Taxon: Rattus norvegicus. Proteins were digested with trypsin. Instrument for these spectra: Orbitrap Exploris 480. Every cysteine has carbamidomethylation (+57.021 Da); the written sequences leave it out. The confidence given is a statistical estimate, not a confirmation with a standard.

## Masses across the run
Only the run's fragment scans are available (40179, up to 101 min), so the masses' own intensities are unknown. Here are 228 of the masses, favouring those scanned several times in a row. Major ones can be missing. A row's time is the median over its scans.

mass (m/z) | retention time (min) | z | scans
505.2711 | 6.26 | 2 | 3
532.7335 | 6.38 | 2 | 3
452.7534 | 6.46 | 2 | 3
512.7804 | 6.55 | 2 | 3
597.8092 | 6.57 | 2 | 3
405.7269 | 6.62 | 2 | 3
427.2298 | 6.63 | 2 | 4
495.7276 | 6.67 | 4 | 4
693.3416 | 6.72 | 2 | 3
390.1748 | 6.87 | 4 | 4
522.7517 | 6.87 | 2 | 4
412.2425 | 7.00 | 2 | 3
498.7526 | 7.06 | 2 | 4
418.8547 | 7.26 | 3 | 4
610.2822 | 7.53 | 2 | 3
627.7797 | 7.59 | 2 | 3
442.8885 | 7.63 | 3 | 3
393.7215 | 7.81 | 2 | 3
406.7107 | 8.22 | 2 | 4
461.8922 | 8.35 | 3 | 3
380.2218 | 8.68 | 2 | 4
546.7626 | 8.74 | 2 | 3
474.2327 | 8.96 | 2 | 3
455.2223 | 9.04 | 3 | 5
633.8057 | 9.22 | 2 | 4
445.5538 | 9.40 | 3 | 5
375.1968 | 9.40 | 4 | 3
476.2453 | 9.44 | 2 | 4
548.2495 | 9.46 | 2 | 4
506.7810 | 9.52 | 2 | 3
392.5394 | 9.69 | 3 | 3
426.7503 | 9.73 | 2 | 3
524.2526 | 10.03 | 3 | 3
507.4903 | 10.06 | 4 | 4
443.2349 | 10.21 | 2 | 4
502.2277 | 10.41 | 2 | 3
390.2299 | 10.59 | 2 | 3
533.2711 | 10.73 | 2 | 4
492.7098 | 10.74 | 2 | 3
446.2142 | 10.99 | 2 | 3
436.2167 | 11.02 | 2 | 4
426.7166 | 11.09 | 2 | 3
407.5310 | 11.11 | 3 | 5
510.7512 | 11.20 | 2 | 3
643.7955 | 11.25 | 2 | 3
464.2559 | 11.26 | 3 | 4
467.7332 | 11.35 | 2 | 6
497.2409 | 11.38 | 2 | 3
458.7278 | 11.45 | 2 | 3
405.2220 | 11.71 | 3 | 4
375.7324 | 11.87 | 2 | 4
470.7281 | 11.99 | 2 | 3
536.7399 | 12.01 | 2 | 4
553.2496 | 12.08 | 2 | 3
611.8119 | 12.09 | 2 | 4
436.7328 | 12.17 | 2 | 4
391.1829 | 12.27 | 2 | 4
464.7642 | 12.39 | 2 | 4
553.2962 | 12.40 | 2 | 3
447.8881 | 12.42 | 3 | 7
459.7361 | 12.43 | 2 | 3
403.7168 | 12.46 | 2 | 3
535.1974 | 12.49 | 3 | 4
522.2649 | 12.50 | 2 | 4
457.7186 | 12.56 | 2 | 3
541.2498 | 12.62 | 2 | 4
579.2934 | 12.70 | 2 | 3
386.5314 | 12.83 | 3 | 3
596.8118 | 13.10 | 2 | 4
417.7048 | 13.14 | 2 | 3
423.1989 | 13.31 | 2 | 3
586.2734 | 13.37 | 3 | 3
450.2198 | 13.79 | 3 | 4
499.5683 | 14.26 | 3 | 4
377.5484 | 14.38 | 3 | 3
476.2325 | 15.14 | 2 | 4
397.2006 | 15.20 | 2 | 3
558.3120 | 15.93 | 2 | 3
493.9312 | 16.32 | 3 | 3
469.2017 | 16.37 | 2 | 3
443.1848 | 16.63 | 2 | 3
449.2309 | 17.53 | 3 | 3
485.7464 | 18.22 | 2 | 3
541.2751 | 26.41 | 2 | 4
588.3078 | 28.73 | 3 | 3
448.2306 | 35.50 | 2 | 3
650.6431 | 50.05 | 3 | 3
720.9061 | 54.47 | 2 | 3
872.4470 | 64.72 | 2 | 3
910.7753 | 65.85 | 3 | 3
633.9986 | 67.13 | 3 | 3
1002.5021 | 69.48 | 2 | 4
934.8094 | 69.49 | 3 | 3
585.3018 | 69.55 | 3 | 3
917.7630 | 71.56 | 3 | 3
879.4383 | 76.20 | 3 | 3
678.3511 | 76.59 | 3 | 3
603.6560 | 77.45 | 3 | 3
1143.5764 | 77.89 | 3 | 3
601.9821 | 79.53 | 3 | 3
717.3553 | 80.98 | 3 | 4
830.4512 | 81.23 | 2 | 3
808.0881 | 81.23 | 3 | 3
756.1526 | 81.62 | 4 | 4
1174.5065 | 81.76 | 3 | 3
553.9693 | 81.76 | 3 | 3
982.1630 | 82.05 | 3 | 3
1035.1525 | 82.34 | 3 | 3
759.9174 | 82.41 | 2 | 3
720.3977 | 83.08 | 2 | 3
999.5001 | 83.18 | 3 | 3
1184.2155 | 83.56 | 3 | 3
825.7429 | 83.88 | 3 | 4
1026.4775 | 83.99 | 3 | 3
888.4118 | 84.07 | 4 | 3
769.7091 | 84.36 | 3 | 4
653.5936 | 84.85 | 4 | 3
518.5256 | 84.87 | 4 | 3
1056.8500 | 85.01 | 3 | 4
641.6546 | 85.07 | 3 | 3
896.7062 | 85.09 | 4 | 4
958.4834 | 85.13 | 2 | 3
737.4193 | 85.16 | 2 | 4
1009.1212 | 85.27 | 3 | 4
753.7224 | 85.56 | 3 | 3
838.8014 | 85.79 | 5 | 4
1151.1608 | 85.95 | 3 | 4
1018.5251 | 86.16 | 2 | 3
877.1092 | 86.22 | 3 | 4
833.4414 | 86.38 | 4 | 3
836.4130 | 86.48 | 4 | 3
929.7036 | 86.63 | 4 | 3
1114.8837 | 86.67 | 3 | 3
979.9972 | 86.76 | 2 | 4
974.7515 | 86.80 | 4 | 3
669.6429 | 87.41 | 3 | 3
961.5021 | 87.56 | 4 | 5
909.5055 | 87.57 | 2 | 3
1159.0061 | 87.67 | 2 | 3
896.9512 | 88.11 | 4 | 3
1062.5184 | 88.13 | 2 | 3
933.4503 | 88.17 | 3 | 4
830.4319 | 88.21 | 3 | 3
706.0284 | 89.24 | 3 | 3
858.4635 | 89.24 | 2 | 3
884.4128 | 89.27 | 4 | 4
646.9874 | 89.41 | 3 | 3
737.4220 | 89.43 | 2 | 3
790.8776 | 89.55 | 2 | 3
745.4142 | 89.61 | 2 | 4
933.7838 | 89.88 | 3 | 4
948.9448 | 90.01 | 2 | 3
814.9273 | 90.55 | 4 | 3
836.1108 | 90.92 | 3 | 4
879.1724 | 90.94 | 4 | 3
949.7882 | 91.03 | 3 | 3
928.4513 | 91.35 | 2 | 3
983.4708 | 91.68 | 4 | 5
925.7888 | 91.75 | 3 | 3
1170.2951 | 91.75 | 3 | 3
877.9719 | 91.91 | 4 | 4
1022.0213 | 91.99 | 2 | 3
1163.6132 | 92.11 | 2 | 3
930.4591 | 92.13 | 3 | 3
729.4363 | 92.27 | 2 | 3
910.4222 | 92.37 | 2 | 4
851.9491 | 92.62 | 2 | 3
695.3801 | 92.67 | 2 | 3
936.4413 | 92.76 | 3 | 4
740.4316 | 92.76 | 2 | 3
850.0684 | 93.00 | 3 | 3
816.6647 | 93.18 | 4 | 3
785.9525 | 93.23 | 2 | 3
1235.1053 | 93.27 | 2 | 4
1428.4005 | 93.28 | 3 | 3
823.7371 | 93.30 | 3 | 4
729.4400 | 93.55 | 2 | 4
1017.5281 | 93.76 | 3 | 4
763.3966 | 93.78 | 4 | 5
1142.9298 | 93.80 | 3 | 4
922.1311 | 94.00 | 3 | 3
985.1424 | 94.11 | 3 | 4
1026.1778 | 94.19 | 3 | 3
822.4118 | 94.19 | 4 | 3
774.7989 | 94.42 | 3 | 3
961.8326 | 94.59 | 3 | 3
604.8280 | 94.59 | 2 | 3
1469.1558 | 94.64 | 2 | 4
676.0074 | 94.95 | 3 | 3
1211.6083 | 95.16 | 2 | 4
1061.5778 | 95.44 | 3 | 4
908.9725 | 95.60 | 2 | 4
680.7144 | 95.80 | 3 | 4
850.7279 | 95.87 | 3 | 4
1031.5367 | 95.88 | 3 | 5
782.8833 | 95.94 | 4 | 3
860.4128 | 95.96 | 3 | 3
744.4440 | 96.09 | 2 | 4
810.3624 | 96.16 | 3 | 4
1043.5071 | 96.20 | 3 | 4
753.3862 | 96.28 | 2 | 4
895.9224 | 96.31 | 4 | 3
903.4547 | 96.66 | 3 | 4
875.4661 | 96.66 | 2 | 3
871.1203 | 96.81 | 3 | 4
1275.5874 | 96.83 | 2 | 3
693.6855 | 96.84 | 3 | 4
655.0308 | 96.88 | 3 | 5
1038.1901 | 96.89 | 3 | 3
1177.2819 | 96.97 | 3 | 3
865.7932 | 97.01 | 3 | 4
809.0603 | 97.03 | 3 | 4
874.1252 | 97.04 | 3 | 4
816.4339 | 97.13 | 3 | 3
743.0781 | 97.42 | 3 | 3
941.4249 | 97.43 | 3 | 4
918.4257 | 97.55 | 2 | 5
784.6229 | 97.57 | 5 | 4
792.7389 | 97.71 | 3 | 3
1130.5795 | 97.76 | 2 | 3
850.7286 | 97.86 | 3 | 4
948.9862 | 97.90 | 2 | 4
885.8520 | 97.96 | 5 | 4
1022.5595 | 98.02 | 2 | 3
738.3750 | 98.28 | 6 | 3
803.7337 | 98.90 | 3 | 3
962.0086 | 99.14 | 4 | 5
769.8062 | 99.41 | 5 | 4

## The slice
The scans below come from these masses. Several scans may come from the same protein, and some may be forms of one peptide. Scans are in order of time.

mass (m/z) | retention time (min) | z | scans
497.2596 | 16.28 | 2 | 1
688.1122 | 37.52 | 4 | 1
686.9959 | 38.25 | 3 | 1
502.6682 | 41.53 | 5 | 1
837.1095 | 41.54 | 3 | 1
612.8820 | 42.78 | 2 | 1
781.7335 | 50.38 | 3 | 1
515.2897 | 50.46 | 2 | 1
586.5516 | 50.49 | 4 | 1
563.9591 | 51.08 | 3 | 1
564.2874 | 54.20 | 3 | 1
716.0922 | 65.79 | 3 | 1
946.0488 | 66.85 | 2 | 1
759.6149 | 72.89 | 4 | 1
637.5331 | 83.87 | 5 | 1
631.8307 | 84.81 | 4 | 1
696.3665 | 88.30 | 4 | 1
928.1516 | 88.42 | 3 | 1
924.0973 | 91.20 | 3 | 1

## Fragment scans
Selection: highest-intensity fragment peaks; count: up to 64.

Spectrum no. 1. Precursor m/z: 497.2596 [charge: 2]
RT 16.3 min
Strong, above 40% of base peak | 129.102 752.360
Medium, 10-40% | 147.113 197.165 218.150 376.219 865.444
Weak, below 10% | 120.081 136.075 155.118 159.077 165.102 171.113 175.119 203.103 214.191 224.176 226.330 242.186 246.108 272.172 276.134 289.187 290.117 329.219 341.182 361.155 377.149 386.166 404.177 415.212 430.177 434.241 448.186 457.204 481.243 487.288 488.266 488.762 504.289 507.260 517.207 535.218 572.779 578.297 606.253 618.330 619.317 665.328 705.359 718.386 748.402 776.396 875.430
Best hit: FQVDKSNR (90%)
Peak labels: 175.119 = y1 +R; 504.289 = y4 +KSN; 619.317 = y5 +D; 718.386 = y6 +V; 276.134 = b2 +FQ; 618.330 = b5 +VDK; 705.359 = b6 +S; 415.212 = y7-17^2+; 120.081 = F immonium

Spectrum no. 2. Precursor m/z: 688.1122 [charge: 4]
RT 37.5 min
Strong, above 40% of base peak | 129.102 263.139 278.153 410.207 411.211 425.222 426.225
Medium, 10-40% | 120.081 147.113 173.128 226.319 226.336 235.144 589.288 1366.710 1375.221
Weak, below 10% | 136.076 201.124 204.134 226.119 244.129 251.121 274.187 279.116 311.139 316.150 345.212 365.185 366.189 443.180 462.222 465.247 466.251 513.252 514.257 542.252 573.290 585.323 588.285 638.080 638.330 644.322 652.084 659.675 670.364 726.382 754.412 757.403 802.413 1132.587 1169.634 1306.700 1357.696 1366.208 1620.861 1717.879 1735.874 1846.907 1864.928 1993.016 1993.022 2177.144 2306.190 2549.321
Best hit: SLDKEAIKEDNSIHWERPQKPTK (99%)
Peak labels: 147.113 = y1 +K; 345.212 = y3 +PT; 1169.634 = y9; 585.323 = y9^2+; 1306.700 = y10 +H; 1620.861 = y13 +NSI; 1735.874 = y14 +D; 1864.928 = y15 +E; 1993.022 = y16 +K; 2177.144 = y18 +AI; 726.382 = y18^3+; 2306.190 = y19 +E; 2549.321 = y21 +DK; 638.080 = y21^4+; 201.124 = b2 +SL; 316.150 = b3 +D; 573.290 = b5 +KE; 644.322 = b6 +A; 757.403 = b7 +I; 802.413 = b20^3+; 129.102 = y1-18; 1717.879 = y14-18; 1846.907 = y15-18; 173.128 = a2; 1375.221 = p^2+; 638.330 = y21^4+ 13C

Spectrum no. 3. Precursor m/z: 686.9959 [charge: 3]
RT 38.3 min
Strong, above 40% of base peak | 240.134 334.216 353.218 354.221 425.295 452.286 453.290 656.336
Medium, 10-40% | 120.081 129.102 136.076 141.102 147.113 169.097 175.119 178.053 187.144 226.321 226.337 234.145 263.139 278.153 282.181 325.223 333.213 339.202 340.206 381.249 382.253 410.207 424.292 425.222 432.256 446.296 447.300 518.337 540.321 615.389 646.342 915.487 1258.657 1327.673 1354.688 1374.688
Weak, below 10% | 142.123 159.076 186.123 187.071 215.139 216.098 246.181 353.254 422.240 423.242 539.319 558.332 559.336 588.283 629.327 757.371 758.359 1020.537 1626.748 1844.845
Best hit: LTNSQGDGEHFVQPSSEVK (90%)
Peak labels: 147.113 = y1 +K; 246.181 = y2 +V; 646.342 = y6; 1020.537 = y9 +FVQ; 758.359 = y14^2+; 1844.845 = y17 +NSQ; 215.139 = b2 +LT; 129.102 = y1-18; 757.371 = y7-17; 1626.748 = y15-17; 187.144 = a2; 120.081 = F immonium

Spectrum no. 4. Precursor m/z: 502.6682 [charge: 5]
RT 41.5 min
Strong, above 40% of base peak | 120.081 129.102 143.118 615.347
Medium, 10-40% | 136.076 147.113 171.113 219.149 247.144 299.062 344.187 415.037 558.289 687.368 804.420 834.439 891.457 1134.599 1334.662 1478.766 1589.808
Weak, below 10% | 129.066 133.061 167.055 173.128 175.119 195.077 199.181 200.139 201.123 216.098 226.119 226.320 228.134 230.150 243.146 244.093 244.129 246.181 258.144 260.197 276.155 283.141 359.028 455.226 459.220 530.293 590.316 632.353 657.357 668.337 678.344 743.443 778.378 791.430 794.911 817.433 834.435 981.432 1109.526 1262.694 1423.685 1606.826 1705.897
Best hit: NKESVVFVQTDKPMYKPGQSVK (99%)
Peak labels: 147.113 = y1 +K; 246.181 = y2 +V; 615.347 = y6; 743.443 = y7 +K; 1134.599 = y10 +PMY; 1262.694 = y11 +K; 1478.766 = y13 +TD; 1606.826 = y14 +Q; 1705.897 = y15 +V; 243.146 = b2 +NK; 459.220 = b4 +ES; 558.289 = b5 +V; 657.357 = b6 +V; 804.420 = b7 +F; 129.102 = y1-18; 1589.808 = y14-17; 794.911 = y14-18^2+; 226.119 = b2-17; 530.293 = a5; 200.139 = int(VQ-28); 216.098 = int(QS); 219.149 = int(VF-28); 228.134 = int(VQ); 230.150 = int(KE-28); 244.129 = int(DK); 247.144 = int(VF); 258.144 = int(KE); 283.141 = int(PGQ); 120.081 = F immonium; 136.076 = Y immonium

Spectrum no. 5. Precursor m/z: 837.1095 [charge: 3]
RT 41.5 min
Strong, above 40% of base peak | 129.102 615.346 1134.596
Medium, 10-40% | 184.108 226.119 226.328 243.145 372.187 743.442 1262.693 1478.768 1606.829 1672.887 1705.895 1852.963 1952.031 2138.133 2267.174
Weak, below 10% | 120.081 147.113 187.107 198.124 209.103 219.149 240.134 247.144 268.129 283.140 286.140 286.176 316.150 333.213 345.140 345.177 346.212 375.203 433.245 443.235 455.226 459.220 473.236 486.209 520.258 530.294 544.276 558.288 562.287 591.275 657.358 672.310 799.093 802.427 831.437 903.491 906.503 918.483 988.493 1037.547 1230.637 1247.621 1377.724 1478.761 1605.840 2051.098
Same neutral mass as scan 4, in a different charge state and at about the same time. The peaks in common include that scan's y1, y6, y7, y10, y11, y13, y14 and y15.
Best hit: NKESVVFVQTDKPMYKPGQSVK (99%)
Peak labels: 147.113 = y1 +K; 333.213 = y3 +SV; 615.346 = y6 +PGQ; 743.442 = y7 +K; 906.503 = y8 +Y; 1037.547 = y9 +M; 1134.596 = y10 +P; 1262.693 = y11 +K; 1377.724 = y12 +D; 1478.768 = y13 +T; 1606.829 = y14 +Q; 1705.895 = y15 +V; 1852.963 = y16 +F; 1952.031 = y17 +V; 2051.098 = y18 +V; 2138.133 = y19 +S; 2267.174 = y20 +E; 799.093 = y21^3+ +K; 243.145 = b2 +NK; 372.187 = b3 +E; 459.220 = b4 +S; 558.288 = b5 +V; 657.358 = b6 +V; 903.491 = b8 +FV; 1247.621 = b11 +QTD; 129.102 = y1-18; 226.119 = b2-17; 530.294 = a5; 831.437 = p-17^3+; 187.107 = int(SV); 219.149 = int(VF-28); 247.144 = int(VF); 283.140 = int(PGQ); 286.176 = int(SVV); 316.150 = int(ESV); 345.140 = int(QTD); 345.177 = int(KES); 346.212 = int(VVF); 375.203 = int(FVQ); 433.245 = int(SVVF); 473.236 = int(QTDK); 520.258 = int(KPMY); 120.081 = F immonium

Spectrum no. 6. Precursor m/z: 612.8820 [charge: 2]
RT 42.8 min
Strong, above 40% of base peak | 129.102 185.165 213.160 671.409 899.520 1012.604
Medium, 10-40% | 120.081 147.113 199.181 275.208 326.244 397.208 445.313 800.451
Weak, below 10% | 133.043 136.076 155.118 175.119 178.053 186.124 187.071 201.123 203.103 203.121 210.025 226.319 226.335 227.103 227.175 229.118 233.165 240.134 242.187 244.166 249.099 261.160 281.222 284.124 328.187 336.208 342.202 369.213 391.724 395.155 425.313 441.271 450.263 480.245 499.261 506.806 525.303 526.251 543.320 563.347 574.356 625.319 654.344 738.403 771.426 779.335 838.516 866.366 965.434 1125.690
Best hit: VLIVEPEGIKK (99%)
Peak labels: 147.113 = y1 +K; 275.208 = y2 +K; 445.313 = y4 +GI; 574.356 = y5 +E; 671.409 = y6 +P; 336.208 = y6^2+; 800.451 = y7 +E; 899.520 = y8 +V; 450.263 = y8^2+; 1012.604 = y9 +I; 506.806 = y9^2+; 1125.690 = y10 +L; 563.347 = y10^2+; 213.160 = b2 +VL; 326.244 = b3 +I; 425.313 = b4 +V; 129.102 = y1-18; 391.724 = y7-18^2+; 185.165 = a2; 187.071 = int(EG); 199.181 = int(LI-28); 201.123 = int(VE-28); 227.103 = int(EP); 227.175 = int(LI); 229.118 = int(VE); 242.187 = int(IK); 284.124 = int(PEG); 342.202 = int(IVE); 397.208 = int(PEGI); 525.303 = int(PEGIK)

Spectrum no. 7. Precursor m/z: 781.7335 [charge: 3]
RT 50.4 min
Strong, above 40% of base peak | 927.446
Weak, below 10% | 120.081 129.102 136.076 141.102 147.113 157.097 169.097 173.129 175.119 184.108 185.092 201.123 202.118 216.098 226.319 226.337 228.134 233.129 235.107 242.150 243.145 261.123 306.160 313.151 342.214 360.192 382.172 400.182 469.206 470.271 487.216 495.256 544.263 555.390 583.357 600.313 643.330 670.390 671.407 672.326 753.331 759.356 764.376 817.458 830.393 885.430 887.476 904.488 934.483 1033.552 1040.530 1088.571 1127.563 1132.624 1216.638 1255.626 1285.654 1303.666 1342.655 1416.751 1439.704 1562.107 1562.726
Best hit: NKVQLSFSPSQSLPASQTHMR (99%)
Peak labels: 175.119 = y1 +R; 306.160 = y2 +M; 544.263 = y4 +TH; 672.326 = y5 +Q; 759.356 = y6 +S; 830.393 = y7 +A; 927.446 = y8 +P; 1040.530 = y9 +L; 1127.563 = y10 +S; 1255.626 = y11 +Q; 1342.655 = y12 +S; 1439.704 = y13 +P; 243.145 = b2 +NK; 342.214 = b3 +V; 470.271 = b4 +Q; 583.357 = b5 +L; 670.390 = b6 +S; 817.458 = b7 +F; 904.488 = b8 +S; 1088.571 = b10 +PS; 1216.638 = b11 +Q; 1303.666 = b12 +S; 1416.751 = b13 +L; 1285.654 = b12-18; 643.330 = b12-18^2+; 141.102 = int(PA-28); 157.097 = int(SP-28); 169.097 = int(PA); 173.129 = int(LS-28); 185.092 = int(SP); 201.123 = int(LS); 216.098 = int(SQ); 228.134 = int(VQ); 235.107 = int(SF); 242.150 = int(QL); 313.151 = int(PSQ); 400.182 = int(SPSQ); 120.081 = F immonium

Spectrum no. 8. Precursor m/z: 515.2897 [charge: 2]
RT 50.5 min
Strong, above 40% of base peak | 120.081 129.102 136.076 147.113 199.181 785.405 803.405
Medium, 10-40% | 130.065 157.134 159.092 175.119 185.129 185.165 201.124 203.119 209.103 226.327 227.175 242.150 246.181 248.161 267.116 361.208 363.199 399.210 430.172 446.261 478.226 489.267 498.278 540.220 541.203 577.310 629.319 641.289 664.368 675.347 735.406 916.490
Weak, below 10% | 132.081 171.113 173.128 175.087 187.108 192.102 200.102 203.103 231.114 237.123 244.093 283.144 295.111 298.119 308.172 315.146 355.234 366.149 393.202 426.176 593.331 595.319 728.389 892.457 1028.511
Best hit: IIQWQDVK (99%)
Peak labels: 147.113 = y1 +K; 246.181 = y2 +V; 361.208 = y3 +D; 489.267 = y4 +Q; 675.347 = y5 +W; 803.405 = y6 +Q; 916.490 = y7 +I; 227.175 = b2 +II; 355.234 = b3 +Q; 129.102 = y1-18; 393.202 = y6-18^2+; 199.181 = a2; 430.172 = int(WQD); 159.092 = W immonium
Probably mixed in: M(ox)FAAFPTTK [z=2] - 248.161 = y2; 295.111 = b2; 366.149 = b3; 446.261 = y4; 593.331 = y5; 664.368 = y6; 735.406 = y7

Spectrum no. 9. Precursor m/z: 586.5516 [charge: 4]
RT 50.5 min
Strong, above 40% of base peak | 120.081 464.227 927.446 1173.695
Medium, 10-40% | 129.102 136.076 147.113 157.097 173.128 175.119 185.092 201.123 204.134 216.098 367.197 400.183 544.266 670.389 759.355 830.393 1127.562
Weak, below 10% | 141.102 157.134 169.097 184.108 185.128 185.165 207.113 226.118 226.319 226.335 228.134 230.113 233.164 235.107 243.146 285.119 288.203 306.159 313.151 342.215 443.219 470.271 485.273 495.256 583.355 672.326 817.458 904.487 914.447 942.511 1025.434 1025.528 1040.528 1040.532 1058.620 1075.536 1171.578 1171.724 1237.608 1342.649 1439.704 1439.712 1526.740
Same neutral mass as scan 7, in a different charge state and at about the same time. Shared peaks include scan 7's y5, y6, y7, y8, y9, y10, y12 and y13.
Best hit: NKVQLSFSPSQSLPASQTHMR (99%)
Peak labels: 175.119 = y1 +R; 306.159 = y2 +M; 443.219 = y3 +H; 544.266 = y4 +T; 672.326 = y5 +Q; 759.355 = y6 +S; 830.393 = y7 +A; 927.446 = y8 +P; 464.227 = y8^2+; 1040.532 = y9 +L; 1127.562 = y10 +S; 1342.649 = y12 +SQ; 1439.704 = y13 +P; 1526.740 = y14 +S; 243.146 = b2 +NK; 342.215 = b3 +V; 470.271 = b4 +Q; 583.355 = b5 +L; 670.389 = b6 +S; 817.458 = b7 +F; 904.487 = b8 +S; 1237.608 = y11-18; 226.118 = b2-17; 141.102 = int(PA-28); 157.097 = int(SP-28); 169.097 = int(PA); 173.128 = int(LS-28); 185.092 = int(SP); 201.123 = int(LS); 207.113 = int(SF-28); 216.098 = int(SQ); 228.134 = int(VQ); 230.113 = int(QT); 235.107 = int(SF); 313.151 = int(PSQ); 400.183 = int(SPSQ); 120.081 = F immonium

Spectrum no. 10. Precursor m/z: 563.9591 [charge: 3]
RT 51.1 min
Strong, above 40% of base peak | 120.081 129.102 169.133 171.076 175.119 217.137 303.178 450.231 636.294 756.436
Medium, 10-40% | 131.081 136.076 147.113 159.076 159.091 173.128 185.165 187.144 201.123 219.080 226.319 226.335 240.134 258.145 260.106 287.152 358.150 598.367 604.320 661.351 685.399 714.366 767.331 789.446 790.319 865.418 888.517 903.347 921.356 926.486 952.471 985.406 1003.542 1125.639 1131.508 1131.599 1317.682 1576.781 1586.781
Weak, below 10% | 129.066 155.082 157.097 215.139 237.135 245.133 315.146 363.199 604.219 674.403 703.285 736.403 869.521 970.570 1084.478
Best hit: IMQWQDVKTENGLK (99%)
Peak labels: 147.113 = y1 +K; 661.351 = y6; 789.446 = y7 +K; 888.517 = y8 +V; 1003.542 = y9 +D; 1131.599 = y10 +Q; 1317.682 = y11 +W; 1576.781 = y13 +MQ; 245.133 = b2 +IM; 129.102 = y1-18; 714.366 = y12-18^2+; 217.137 = a2; 159.091 = W immonium
Probably mixed in: DMGYHVSMMADSTSR [z=3] - 175.119 = y1; 363.199 = y3; 450.231 = y4; 604.219 = b5; 636.294 = y6; 703.285 = b6; 767.331 = y7; 790.319 = b7; 921.356 = b8; 985.406 = y9; 1084.478 = y10

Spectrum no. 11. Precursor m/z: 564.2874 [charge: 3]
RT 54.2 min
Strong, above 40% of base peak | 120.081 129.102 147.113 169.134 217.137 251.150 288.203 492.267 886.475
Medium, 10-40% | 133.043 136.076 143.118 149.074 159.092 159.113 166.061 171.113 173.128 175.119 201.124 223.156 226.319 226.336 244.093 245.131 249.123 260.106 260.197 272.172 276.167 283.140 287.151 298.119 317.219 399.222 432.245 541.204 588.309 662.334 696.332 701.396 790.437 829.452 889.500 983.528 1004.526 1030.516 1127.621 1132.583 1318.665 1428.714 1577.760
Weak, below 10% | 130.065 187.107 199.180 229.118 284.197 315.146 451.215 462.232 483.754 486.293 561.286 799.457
Against scan 10, the neutral mass is about 0.98 Da heavier. The peaks in common include that scan's b2 and y1. Shifted by that mass: scan 10's y6 to 662.334, y7 to 790.437, y8 to 889.500, y9 to 1004.526, y10 to 1132.583.
Best hit: IMQWQDVKTEN(deam)GLK (99%)
Peak labels: 147.113 = y1 +K; 260.197 = y2 +L; 317.219 = y3 +G; 159.113 = y3^2+; 432.245 = y4 +N(deam); 561.286 = y5 +E; 662.334 = y6 +T; 790.437 = y7 +K; 889.500 = y8 +V; 1004.526 = y9 +D; 1132.583 = y10 +Q; 1318.665 = y11 +W; 1577.760 = y13 +MQ; 245.131 = b2 +IM; 129.102 = y1-18; 1428.714 = y12-18; 217.137 = a2; 159.092 = W immonium

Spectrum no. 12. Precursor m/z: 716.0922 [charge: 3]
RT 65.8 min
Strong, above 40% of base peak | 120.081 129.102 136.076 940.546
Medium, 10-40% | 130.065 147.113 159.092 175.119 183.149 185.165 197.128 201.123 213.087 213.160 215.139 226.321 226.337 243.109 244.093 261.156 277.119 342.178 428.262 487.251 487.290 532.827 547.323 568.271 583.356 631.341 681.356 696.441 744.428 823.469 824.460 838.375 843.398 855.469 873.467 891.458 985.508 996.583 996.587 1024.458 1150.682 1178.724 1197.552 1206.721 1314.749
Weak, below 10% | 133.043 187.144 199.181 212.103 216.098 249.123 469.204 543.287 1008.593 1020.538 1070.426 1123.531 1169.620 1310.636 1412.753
Best hit: VRLVDIKGDPIPNEQVLIK (90%)
Peak labels: 147.113 = y1 +K; 187.144 = y3^2+ +LI; 940.546 = y8; 1150.682 = y10 +PI; 583.356 = b5; 696.441 = b6 +I; 996.583 = b9 +KGD; 547.323 = b10^2+ +P; 1206.721 = b11 +I; 129.102 = y1-18; 120.081 = b2-17^2+; 1178.724 = a11; 469.204 = int(PNEQ); 568.271 = int(PNEQV); 681.356 = int(PNEQVL)

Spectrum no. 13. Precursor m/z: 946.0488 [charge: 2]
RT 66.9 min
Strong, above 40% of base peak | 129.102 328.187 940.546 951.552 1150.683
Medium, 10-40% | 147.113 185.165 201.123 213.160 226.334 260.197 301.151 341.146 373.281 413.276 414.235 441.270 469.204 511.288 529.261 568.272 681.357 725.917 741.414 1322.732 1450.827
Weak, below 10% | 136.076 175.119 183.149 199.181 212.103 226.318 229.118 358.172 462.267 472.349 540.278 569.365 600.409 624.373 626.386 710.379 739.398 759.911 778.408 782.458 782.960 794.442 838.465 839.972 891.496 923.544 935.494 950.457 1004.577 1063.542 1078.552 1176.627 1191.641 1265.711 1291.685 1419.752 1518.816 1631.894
Relative to scan 12, this peptide measures about 255.17 Da lighter. The peaks in common include that scan's y1, y8 and y10. Moved by the same mass: scan 12's b5 to 328.187 (b3 here), b6 to 441.270 (b4 here), b9 to 741.414 (b7 here), b11 to 951.552 (b9 here).
Best hit: LVDIKGDPIPNEQVLIK (99%)
Peak labels: 147.113 = y1 +K; 260.197 = y2 +I; 373.281 = y3 +L; 472.349 = y4 +V; 600.409 = y5 +Q; 940.546 = y8 +PNE; 1150.683 = y10 +PI; 1265.711 = y11 +D; 1322.732 = y12 +G; 1450.827 = y13 +K; 725.917 = y13^2+; 782.458 = y14^2+ +I; 839.972 = y15^2+ +D; 213.160 = b2 +LV; 328.187 = b3 +D; 441.270 = b4 +I; 569.365 = b5 +K; 626.386 = b6 +G; 741.414 = b7 +D; 838.465 = b8 +P; 951.552 = b9 +I; 1291.685 = b12 +PNE; 1419.752 = b13 +Q; 710.379 = b13^2+; 1518.816 = b14 +V; 759.911 = b14^2+; 1631.894 = b15 +L; 129.102 = y1-18; 462.267 = y8-17^2+; 185.165 = a2; 413.276 = a4; 201.123 = int(DI-28); 212.103 = int(PN); 229.118 = int(DI); 301.151 = int(KGD); 341.146 = int(PNE); 414.235 = int(DIKG); 469.204 = int(PNEQ); 568.272 = int(PNEQV); 681.357 = int(PNEQVL); 782.960 = y14^2+ 13C

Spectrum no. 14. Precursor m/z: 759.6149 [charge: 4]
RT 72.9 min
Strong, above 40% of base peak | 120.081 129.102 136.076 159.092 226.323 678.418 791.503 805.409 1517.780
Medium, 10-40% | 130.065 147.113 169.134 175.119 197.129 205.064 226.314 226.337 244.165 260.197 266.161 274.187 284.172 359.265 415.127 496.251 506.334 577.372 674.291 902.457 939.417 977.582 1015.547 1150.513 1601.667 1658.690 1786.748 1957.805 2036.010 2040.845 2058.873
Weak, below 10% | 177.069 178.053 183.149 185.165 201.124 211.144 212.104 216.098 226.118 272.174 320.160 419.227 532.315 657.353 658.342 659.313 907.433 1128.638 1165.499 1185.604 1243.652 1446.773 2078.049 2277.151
Best hit: HKDGSYSAFGDHNGQGQGNTWLTAFVLK (99%)
Peak labels: 147.113 = y1 +K; 260.197 = y2 +L; 359.265 = y3 +V; 506.334 = y4 +F; 577.372 = y5 +A; 678.418 = y6 +T; 791.503 = y7 +L; 977.582 = y8 +W; 266.161 = b2 +HK; 1165.499 = b11; 1601.667 = b15; 1658.690 = b16 +G; 1786.748 = b17 +Q; 1957.805 = b19 +GN; 2058.873 = b20 +T; 129.102 = y1-18; 2040.845 = b20-18; 320.160 = int(TAF); 419.227 = int(TAFV); 120.081 = F immonium; 136.076 = Y immonium; 159.092 = W immonium

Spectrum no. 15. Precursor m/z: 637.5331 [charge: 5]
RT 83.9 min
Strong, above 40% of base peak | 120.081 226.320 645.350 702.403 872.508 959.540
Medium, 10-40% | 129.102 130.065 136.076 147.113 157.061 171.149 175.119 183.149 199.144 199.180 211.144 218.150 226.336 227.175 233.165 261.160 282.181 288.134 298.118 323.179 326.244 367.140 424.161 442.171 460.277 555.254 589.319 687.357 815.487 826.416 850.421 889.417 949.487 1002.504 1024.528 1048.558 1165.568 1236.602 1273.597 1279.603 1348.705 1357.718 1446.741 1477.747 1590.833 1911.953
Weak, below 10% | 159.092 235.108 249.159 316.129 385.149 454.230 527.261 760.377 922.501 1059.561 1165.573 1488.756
Best hit: VVSMDKNLHPLNELFPLAYIEDPKMNR (99%)
Peak labels: 175.119 = y1 +R; 645.350 = y5; 323.179 = y5^2+; 760.377 = y6 +D; 889.417 = y7 +E; 1002.504 = y8 +I; 1165.568 = y9 +Y; 1236.602 = y10 +A; 1446.741 = y12 +PL; 199.144 = b2 +VV; 1024.528 = b9; 1348.705 = b12 +PLN; 1477.747 = b13 +E; 1590.833 = b14 +L; 171.149 = a2; 282.181 = int(PLA); 454.230 = int(PLNE); 120.081 = F immonium; 136.076 = Y immonium
Probably mixed in: EWSGLLEELAK [z=2] - 147.113 = y1; 218.150 = y2; 316.129 = b2; 460.277 = y4; 589.319 = y5; 702.403 = y6; 815.487 = y7; 872.508 = y8; 959.540 = y9

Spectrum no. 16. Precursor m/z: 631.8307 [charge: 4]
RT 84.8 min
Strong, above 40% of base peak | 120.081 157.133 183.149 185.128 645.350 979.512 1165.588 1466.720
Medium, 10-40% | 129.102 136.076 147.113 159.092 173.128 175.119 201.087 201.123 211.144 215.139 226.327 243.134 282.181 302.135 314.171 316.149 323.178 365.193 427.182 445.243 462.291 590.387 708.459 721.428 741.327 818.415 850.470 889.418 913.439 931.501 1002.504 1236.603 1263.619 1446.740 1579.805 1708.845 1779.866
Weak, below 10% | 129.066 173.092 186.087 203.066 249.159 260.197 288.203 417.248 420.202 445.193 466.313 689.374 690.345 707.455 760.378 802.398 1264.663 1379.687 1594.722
Compared with scan 15, this peptide measures about 659.34 Da lighter. The peaks in common include scan 15's y1, y5, y5^2+, y6, y7, y8, y10 and y12. Shifted by that mass: scan 15's b9 to 365.193 (b3 here), b12 to 689.374 (b6 here), b13 to 818.415 (b7 here), b14 to 931.501 (b8 here).
Best hit: NLHPLNELFPLAYIEDPKMNR (99%)
Peak labels: 175.119 = y1 +R; 420.202 = y3 +MN; 645.350 = y5 +PK; 323.178 = y5^2+; 760.378 = y6 +D; 889.418 = y7 +E; 1002.504 = y8 +I; 1236.603 = y10 +AY; 1446.740 = y12 +PL; 365.193 = b3 +NLH; 689.374 = b6 +PLN; 818.415 = b7 +E; 931.501 = b8 +L; 282.181 = int(PLA); 445.243 = int(PLAY); 120.081 = F immonium; 136.076 = Y immonium
Probably mixed in: LAEISDVWEEMKTTLK [z=3] - 147.113 = y1; 185.128 = b2; 260.197 = y2; 314.171 = b3; 462.291 = y4; 590.387 = y5; 721.428 = y6; 850.470 = y7; 979.512 = y8; 1165.588 = y9; 1264.663 = y10; 1379.687 = y11; 1466.720 = y12; 1579.805 = y13; 1708.845 = y14

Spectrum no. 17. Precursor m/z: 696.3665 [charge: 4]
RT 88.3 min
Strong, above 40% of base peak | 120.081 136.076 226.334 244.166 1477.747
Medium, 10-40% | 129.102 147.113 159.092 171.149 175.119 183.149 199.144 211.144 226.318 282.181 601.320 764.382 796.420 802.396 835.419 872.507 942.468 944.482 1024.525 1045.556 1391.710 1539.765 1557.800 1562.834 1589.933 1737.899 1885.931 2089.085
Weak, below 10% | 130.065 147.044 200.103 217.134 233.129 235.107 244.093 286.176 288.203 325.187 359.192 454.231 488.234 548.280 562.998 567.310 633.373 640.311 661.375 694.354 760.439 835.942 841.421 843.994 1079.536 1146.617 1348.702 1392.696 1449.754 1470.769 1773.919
Against scan 15, the neutral mass is about 401.19 Da lighter. Shared peaks include that scan's b2, b9, b12 and b13. Shifted by that mass: scan 15's y5 to 244.166 (y2 here), y6 to 359.192 (y3 here), y7 to 488.234 (y4 here), y8 to 601.320 (y5 here), y9 to 764.382 (y6 here).
Best hit: VVSMDKNLHPLNELFPLAYIEDPK (99%)
Peak labels: 147.113 = y1 +K; 244.166 = y2 +P; 359.192 = y3 +D; 488.234 = y4 +E; 601.320 = y5 +I; 764.382 = y6 +Y; 835.419 = y7 +A; 1045.556 = y9 +PL; 199.144 = b2 +VV; 286.176 = b3 +S; 1024.525 = b9; 1348.702 = b12 +PLN; 1477.747 = b13 +E; 1737.899 = b15 +LF; 129.102 = y1-18; 171.149 = a2; 1449.754 = a13; 183.149 = int(PL-28); 211.144 = int(PL); 235.107 = int(AY); 244.093 = int(NE); 282.181 = int(PLA); 325.187 = int(PLN); 454.231 = int(PLNE); 567.310 = int(PLNEL); 120.081 = F immonium; 136.076 = Y immonium

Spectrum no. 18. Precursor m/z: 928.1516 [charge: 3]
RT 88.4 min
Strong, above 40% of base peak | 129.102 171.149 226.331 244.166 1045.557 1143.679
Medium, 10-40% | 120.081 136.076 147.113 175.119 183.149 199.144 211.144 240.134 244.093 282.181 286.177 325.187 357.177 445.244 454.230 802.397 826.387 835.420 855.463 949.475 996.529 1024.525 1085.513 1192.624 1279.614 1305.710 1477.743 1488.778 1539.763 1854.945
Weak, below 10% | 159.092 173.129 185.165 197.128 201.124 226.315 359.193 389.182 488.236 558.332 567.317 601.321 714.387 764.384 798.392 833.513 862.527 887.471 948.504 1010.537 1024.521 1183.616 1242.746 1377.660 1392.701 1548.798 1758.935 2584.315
Same neutral mass as scan 17, in a different charge state and at about the same time. Recurring here: that scan's y1, y2, y3, y4, y5, y6, y7 and y9.
Best hit: VVSMDKNLHPLNELFPLAYIEDPK (99%)
Peak labels: 147.113 = y1 +K; 244.166 = y2 +P; 359.193 = y3 +D; 488.236 = y4 +E; 601.321 = y5 +I; 764.384 = y6 +Y; 835.420 = y7 +A; 948.504 = y8 +L; 1045.557 = y9 +P; 1192.624 = y10 +F; 1305.710 = y11 +L; 1548.798 = y13 +NE; 1758.935 = y15 +PL; 1183.616 = y20^2+; 2584.315 = y22 +SM; 199.144 = b2 +VV; 286.177 = b3 +S; 887.471 = b8; 1024.525 = b9 +H; 1477.743 = b13; 129.102 = y1-18; 996.529 = y17-17^2+; 171.149 = a2; 183.149 = int(PL-28); 211.144 = int(PL); 244.093 = int(NE); 282.181 = int(PLA); 325.187 = int(PLN); 357.177 = int(LNE); 445.244 = int(PLAY); 454.230 = int(PLNE); 558.332 = int(PLAYI); 567.317 = int(PLNEL); 714.387 = int(PLNELF); 120.081 = F immonium; 136.076 = Y immonium

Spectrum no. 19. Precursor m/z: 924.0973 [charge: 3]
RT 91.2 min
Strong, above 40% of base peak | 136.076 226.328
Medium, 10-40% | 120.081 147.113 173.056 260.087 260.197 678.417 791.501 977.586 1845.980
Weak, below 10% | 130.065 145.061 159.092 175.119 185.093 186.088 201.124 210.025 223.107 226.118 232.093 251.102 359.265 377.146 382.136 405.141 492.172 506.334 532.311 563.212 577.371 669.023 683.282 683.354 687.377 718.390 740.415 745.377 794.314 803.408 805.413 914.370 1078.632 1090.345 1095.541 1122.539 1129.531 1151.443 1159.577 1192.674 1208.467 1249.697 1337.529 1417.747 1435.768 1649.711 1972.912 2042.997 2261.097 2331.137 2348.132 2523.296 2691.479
Relative to scan 14, the neutral mass is about 265.16 Da lighter. Recurring here: scan 14's y1, y2, y3, y4, y5, y6, y7 and y8.
Best hit: DGSYSAFGDHNGQGQGNTWLTAFVLK (99%)
Peak labels: 147.113 = y1 +K; 260.197 = y2 +L; 359.265 = y3 +V; 506.334 = y4 +F; 577.371 = y5 +A; 678.417 = y6 +T; 791.501 = y7 +L; 977.586 = y8 +W; 1078.632 = y9 +T; 1192.674 = y10 +N; 1249.697 = y11 +G; 2042.997 = y19; 1095.541 = y20^2+ +F; 2261.097 = y21 +A; 2348.132 = y22 +S; 173.056 = b2 +DG; 260.087 = b3 +S; 1151.443 = b11; 1208.467 = b12 +G; 1417.747 = y13-17; 1122.539 = y21-17^2+; 2331.137 = y22-17; 405.141 = b4-18; 492.172 = b5-18; 563.212 = b6-18; 145.061 = a2; 232.093 = a3; 186.088 = int(GQ); 223.107 = int(SY-28); 251.102 = int(SY); 120.081 = F immonium; 136.076 = Y immonium; 159.092 = W immonium

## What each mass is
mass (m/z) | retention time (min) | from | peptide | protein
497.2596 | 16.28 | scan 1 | FQVDKSNR | A1i3 (or a close relative)
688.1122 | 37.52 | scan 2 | SLDKEAIKEDNSIHWERPQKPTK | A1i3
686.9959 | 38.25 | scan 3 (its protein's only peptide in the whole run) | LTNSQGDGEHFVQPSSEVK | Cfap36 (rests on one peptide)
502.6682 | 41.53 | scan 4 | NKESVVFVQTDKPMYKPGQSVK | A1i3 (or a close relative)
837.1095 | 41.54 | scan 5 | NKESVVFVQTDKPMYKPGQSVK | A1i3 (or a close relative)
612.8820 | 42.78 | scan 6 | VLIVEPEGIKK | A1i3 (or a close relative)
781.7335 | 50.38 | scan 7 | NKVQLSFSPSQSLPASQTHMR | a variant or close relative of A1i3
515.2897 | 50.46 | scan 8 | IIQWQDVK | a variant or close relative of A1i3
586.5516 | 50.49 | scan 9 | NKVQLSFSPSQSLPASQTHMR | a variant or close relative of A1i3
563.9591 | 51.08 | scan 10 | IMQWQDVKTENGLK | A1i3 (or a close relative)
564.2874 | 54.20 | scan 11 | IMQWQDVKTEN(deam)GLK | A1i3 (or a close relative)
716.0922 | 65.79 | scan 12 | VRLVDIKGDPIPNEQVLIK | A1i3
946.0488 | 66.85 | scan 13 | LVDIKGDPIPNEQVLIK | A1i3
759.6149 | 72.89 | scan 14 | HKDGSYSAFGDHNGQGQGNTWLTAFVLK | A1i3 (or a close relative)
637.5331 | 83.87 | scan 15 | VVSMDKNLHPLNELFPLAYIEDPKMNR | A1i3 (or a close relative)
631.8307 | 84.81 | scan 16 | NLHPLNELFPLAYIEDPKMNR | A1i3 (or a close relative)
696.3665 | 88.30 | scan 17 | VVSMDKNLHPLNELFPLAYIEDPK | A1i3 (or a close relative)
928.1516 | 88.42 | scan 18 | VVSMDKNLHPLNELFPLAYIEDPK | A1i3 (or a close relative)
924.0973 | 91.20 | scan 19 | DGSYSAFGDHNGQGQGNTWLTAFVLK | A1i3 (or a close relative)

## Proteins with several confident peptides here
- Scans 1, 2, 4, 5, 6, 7, 8, 9, 10, 11, 12, 13, 14, 15, 16, 17, 18 and 19: 14 peptides of Alpha-1-inhibitor 3 (A1i3, P14046) or of its close relatives.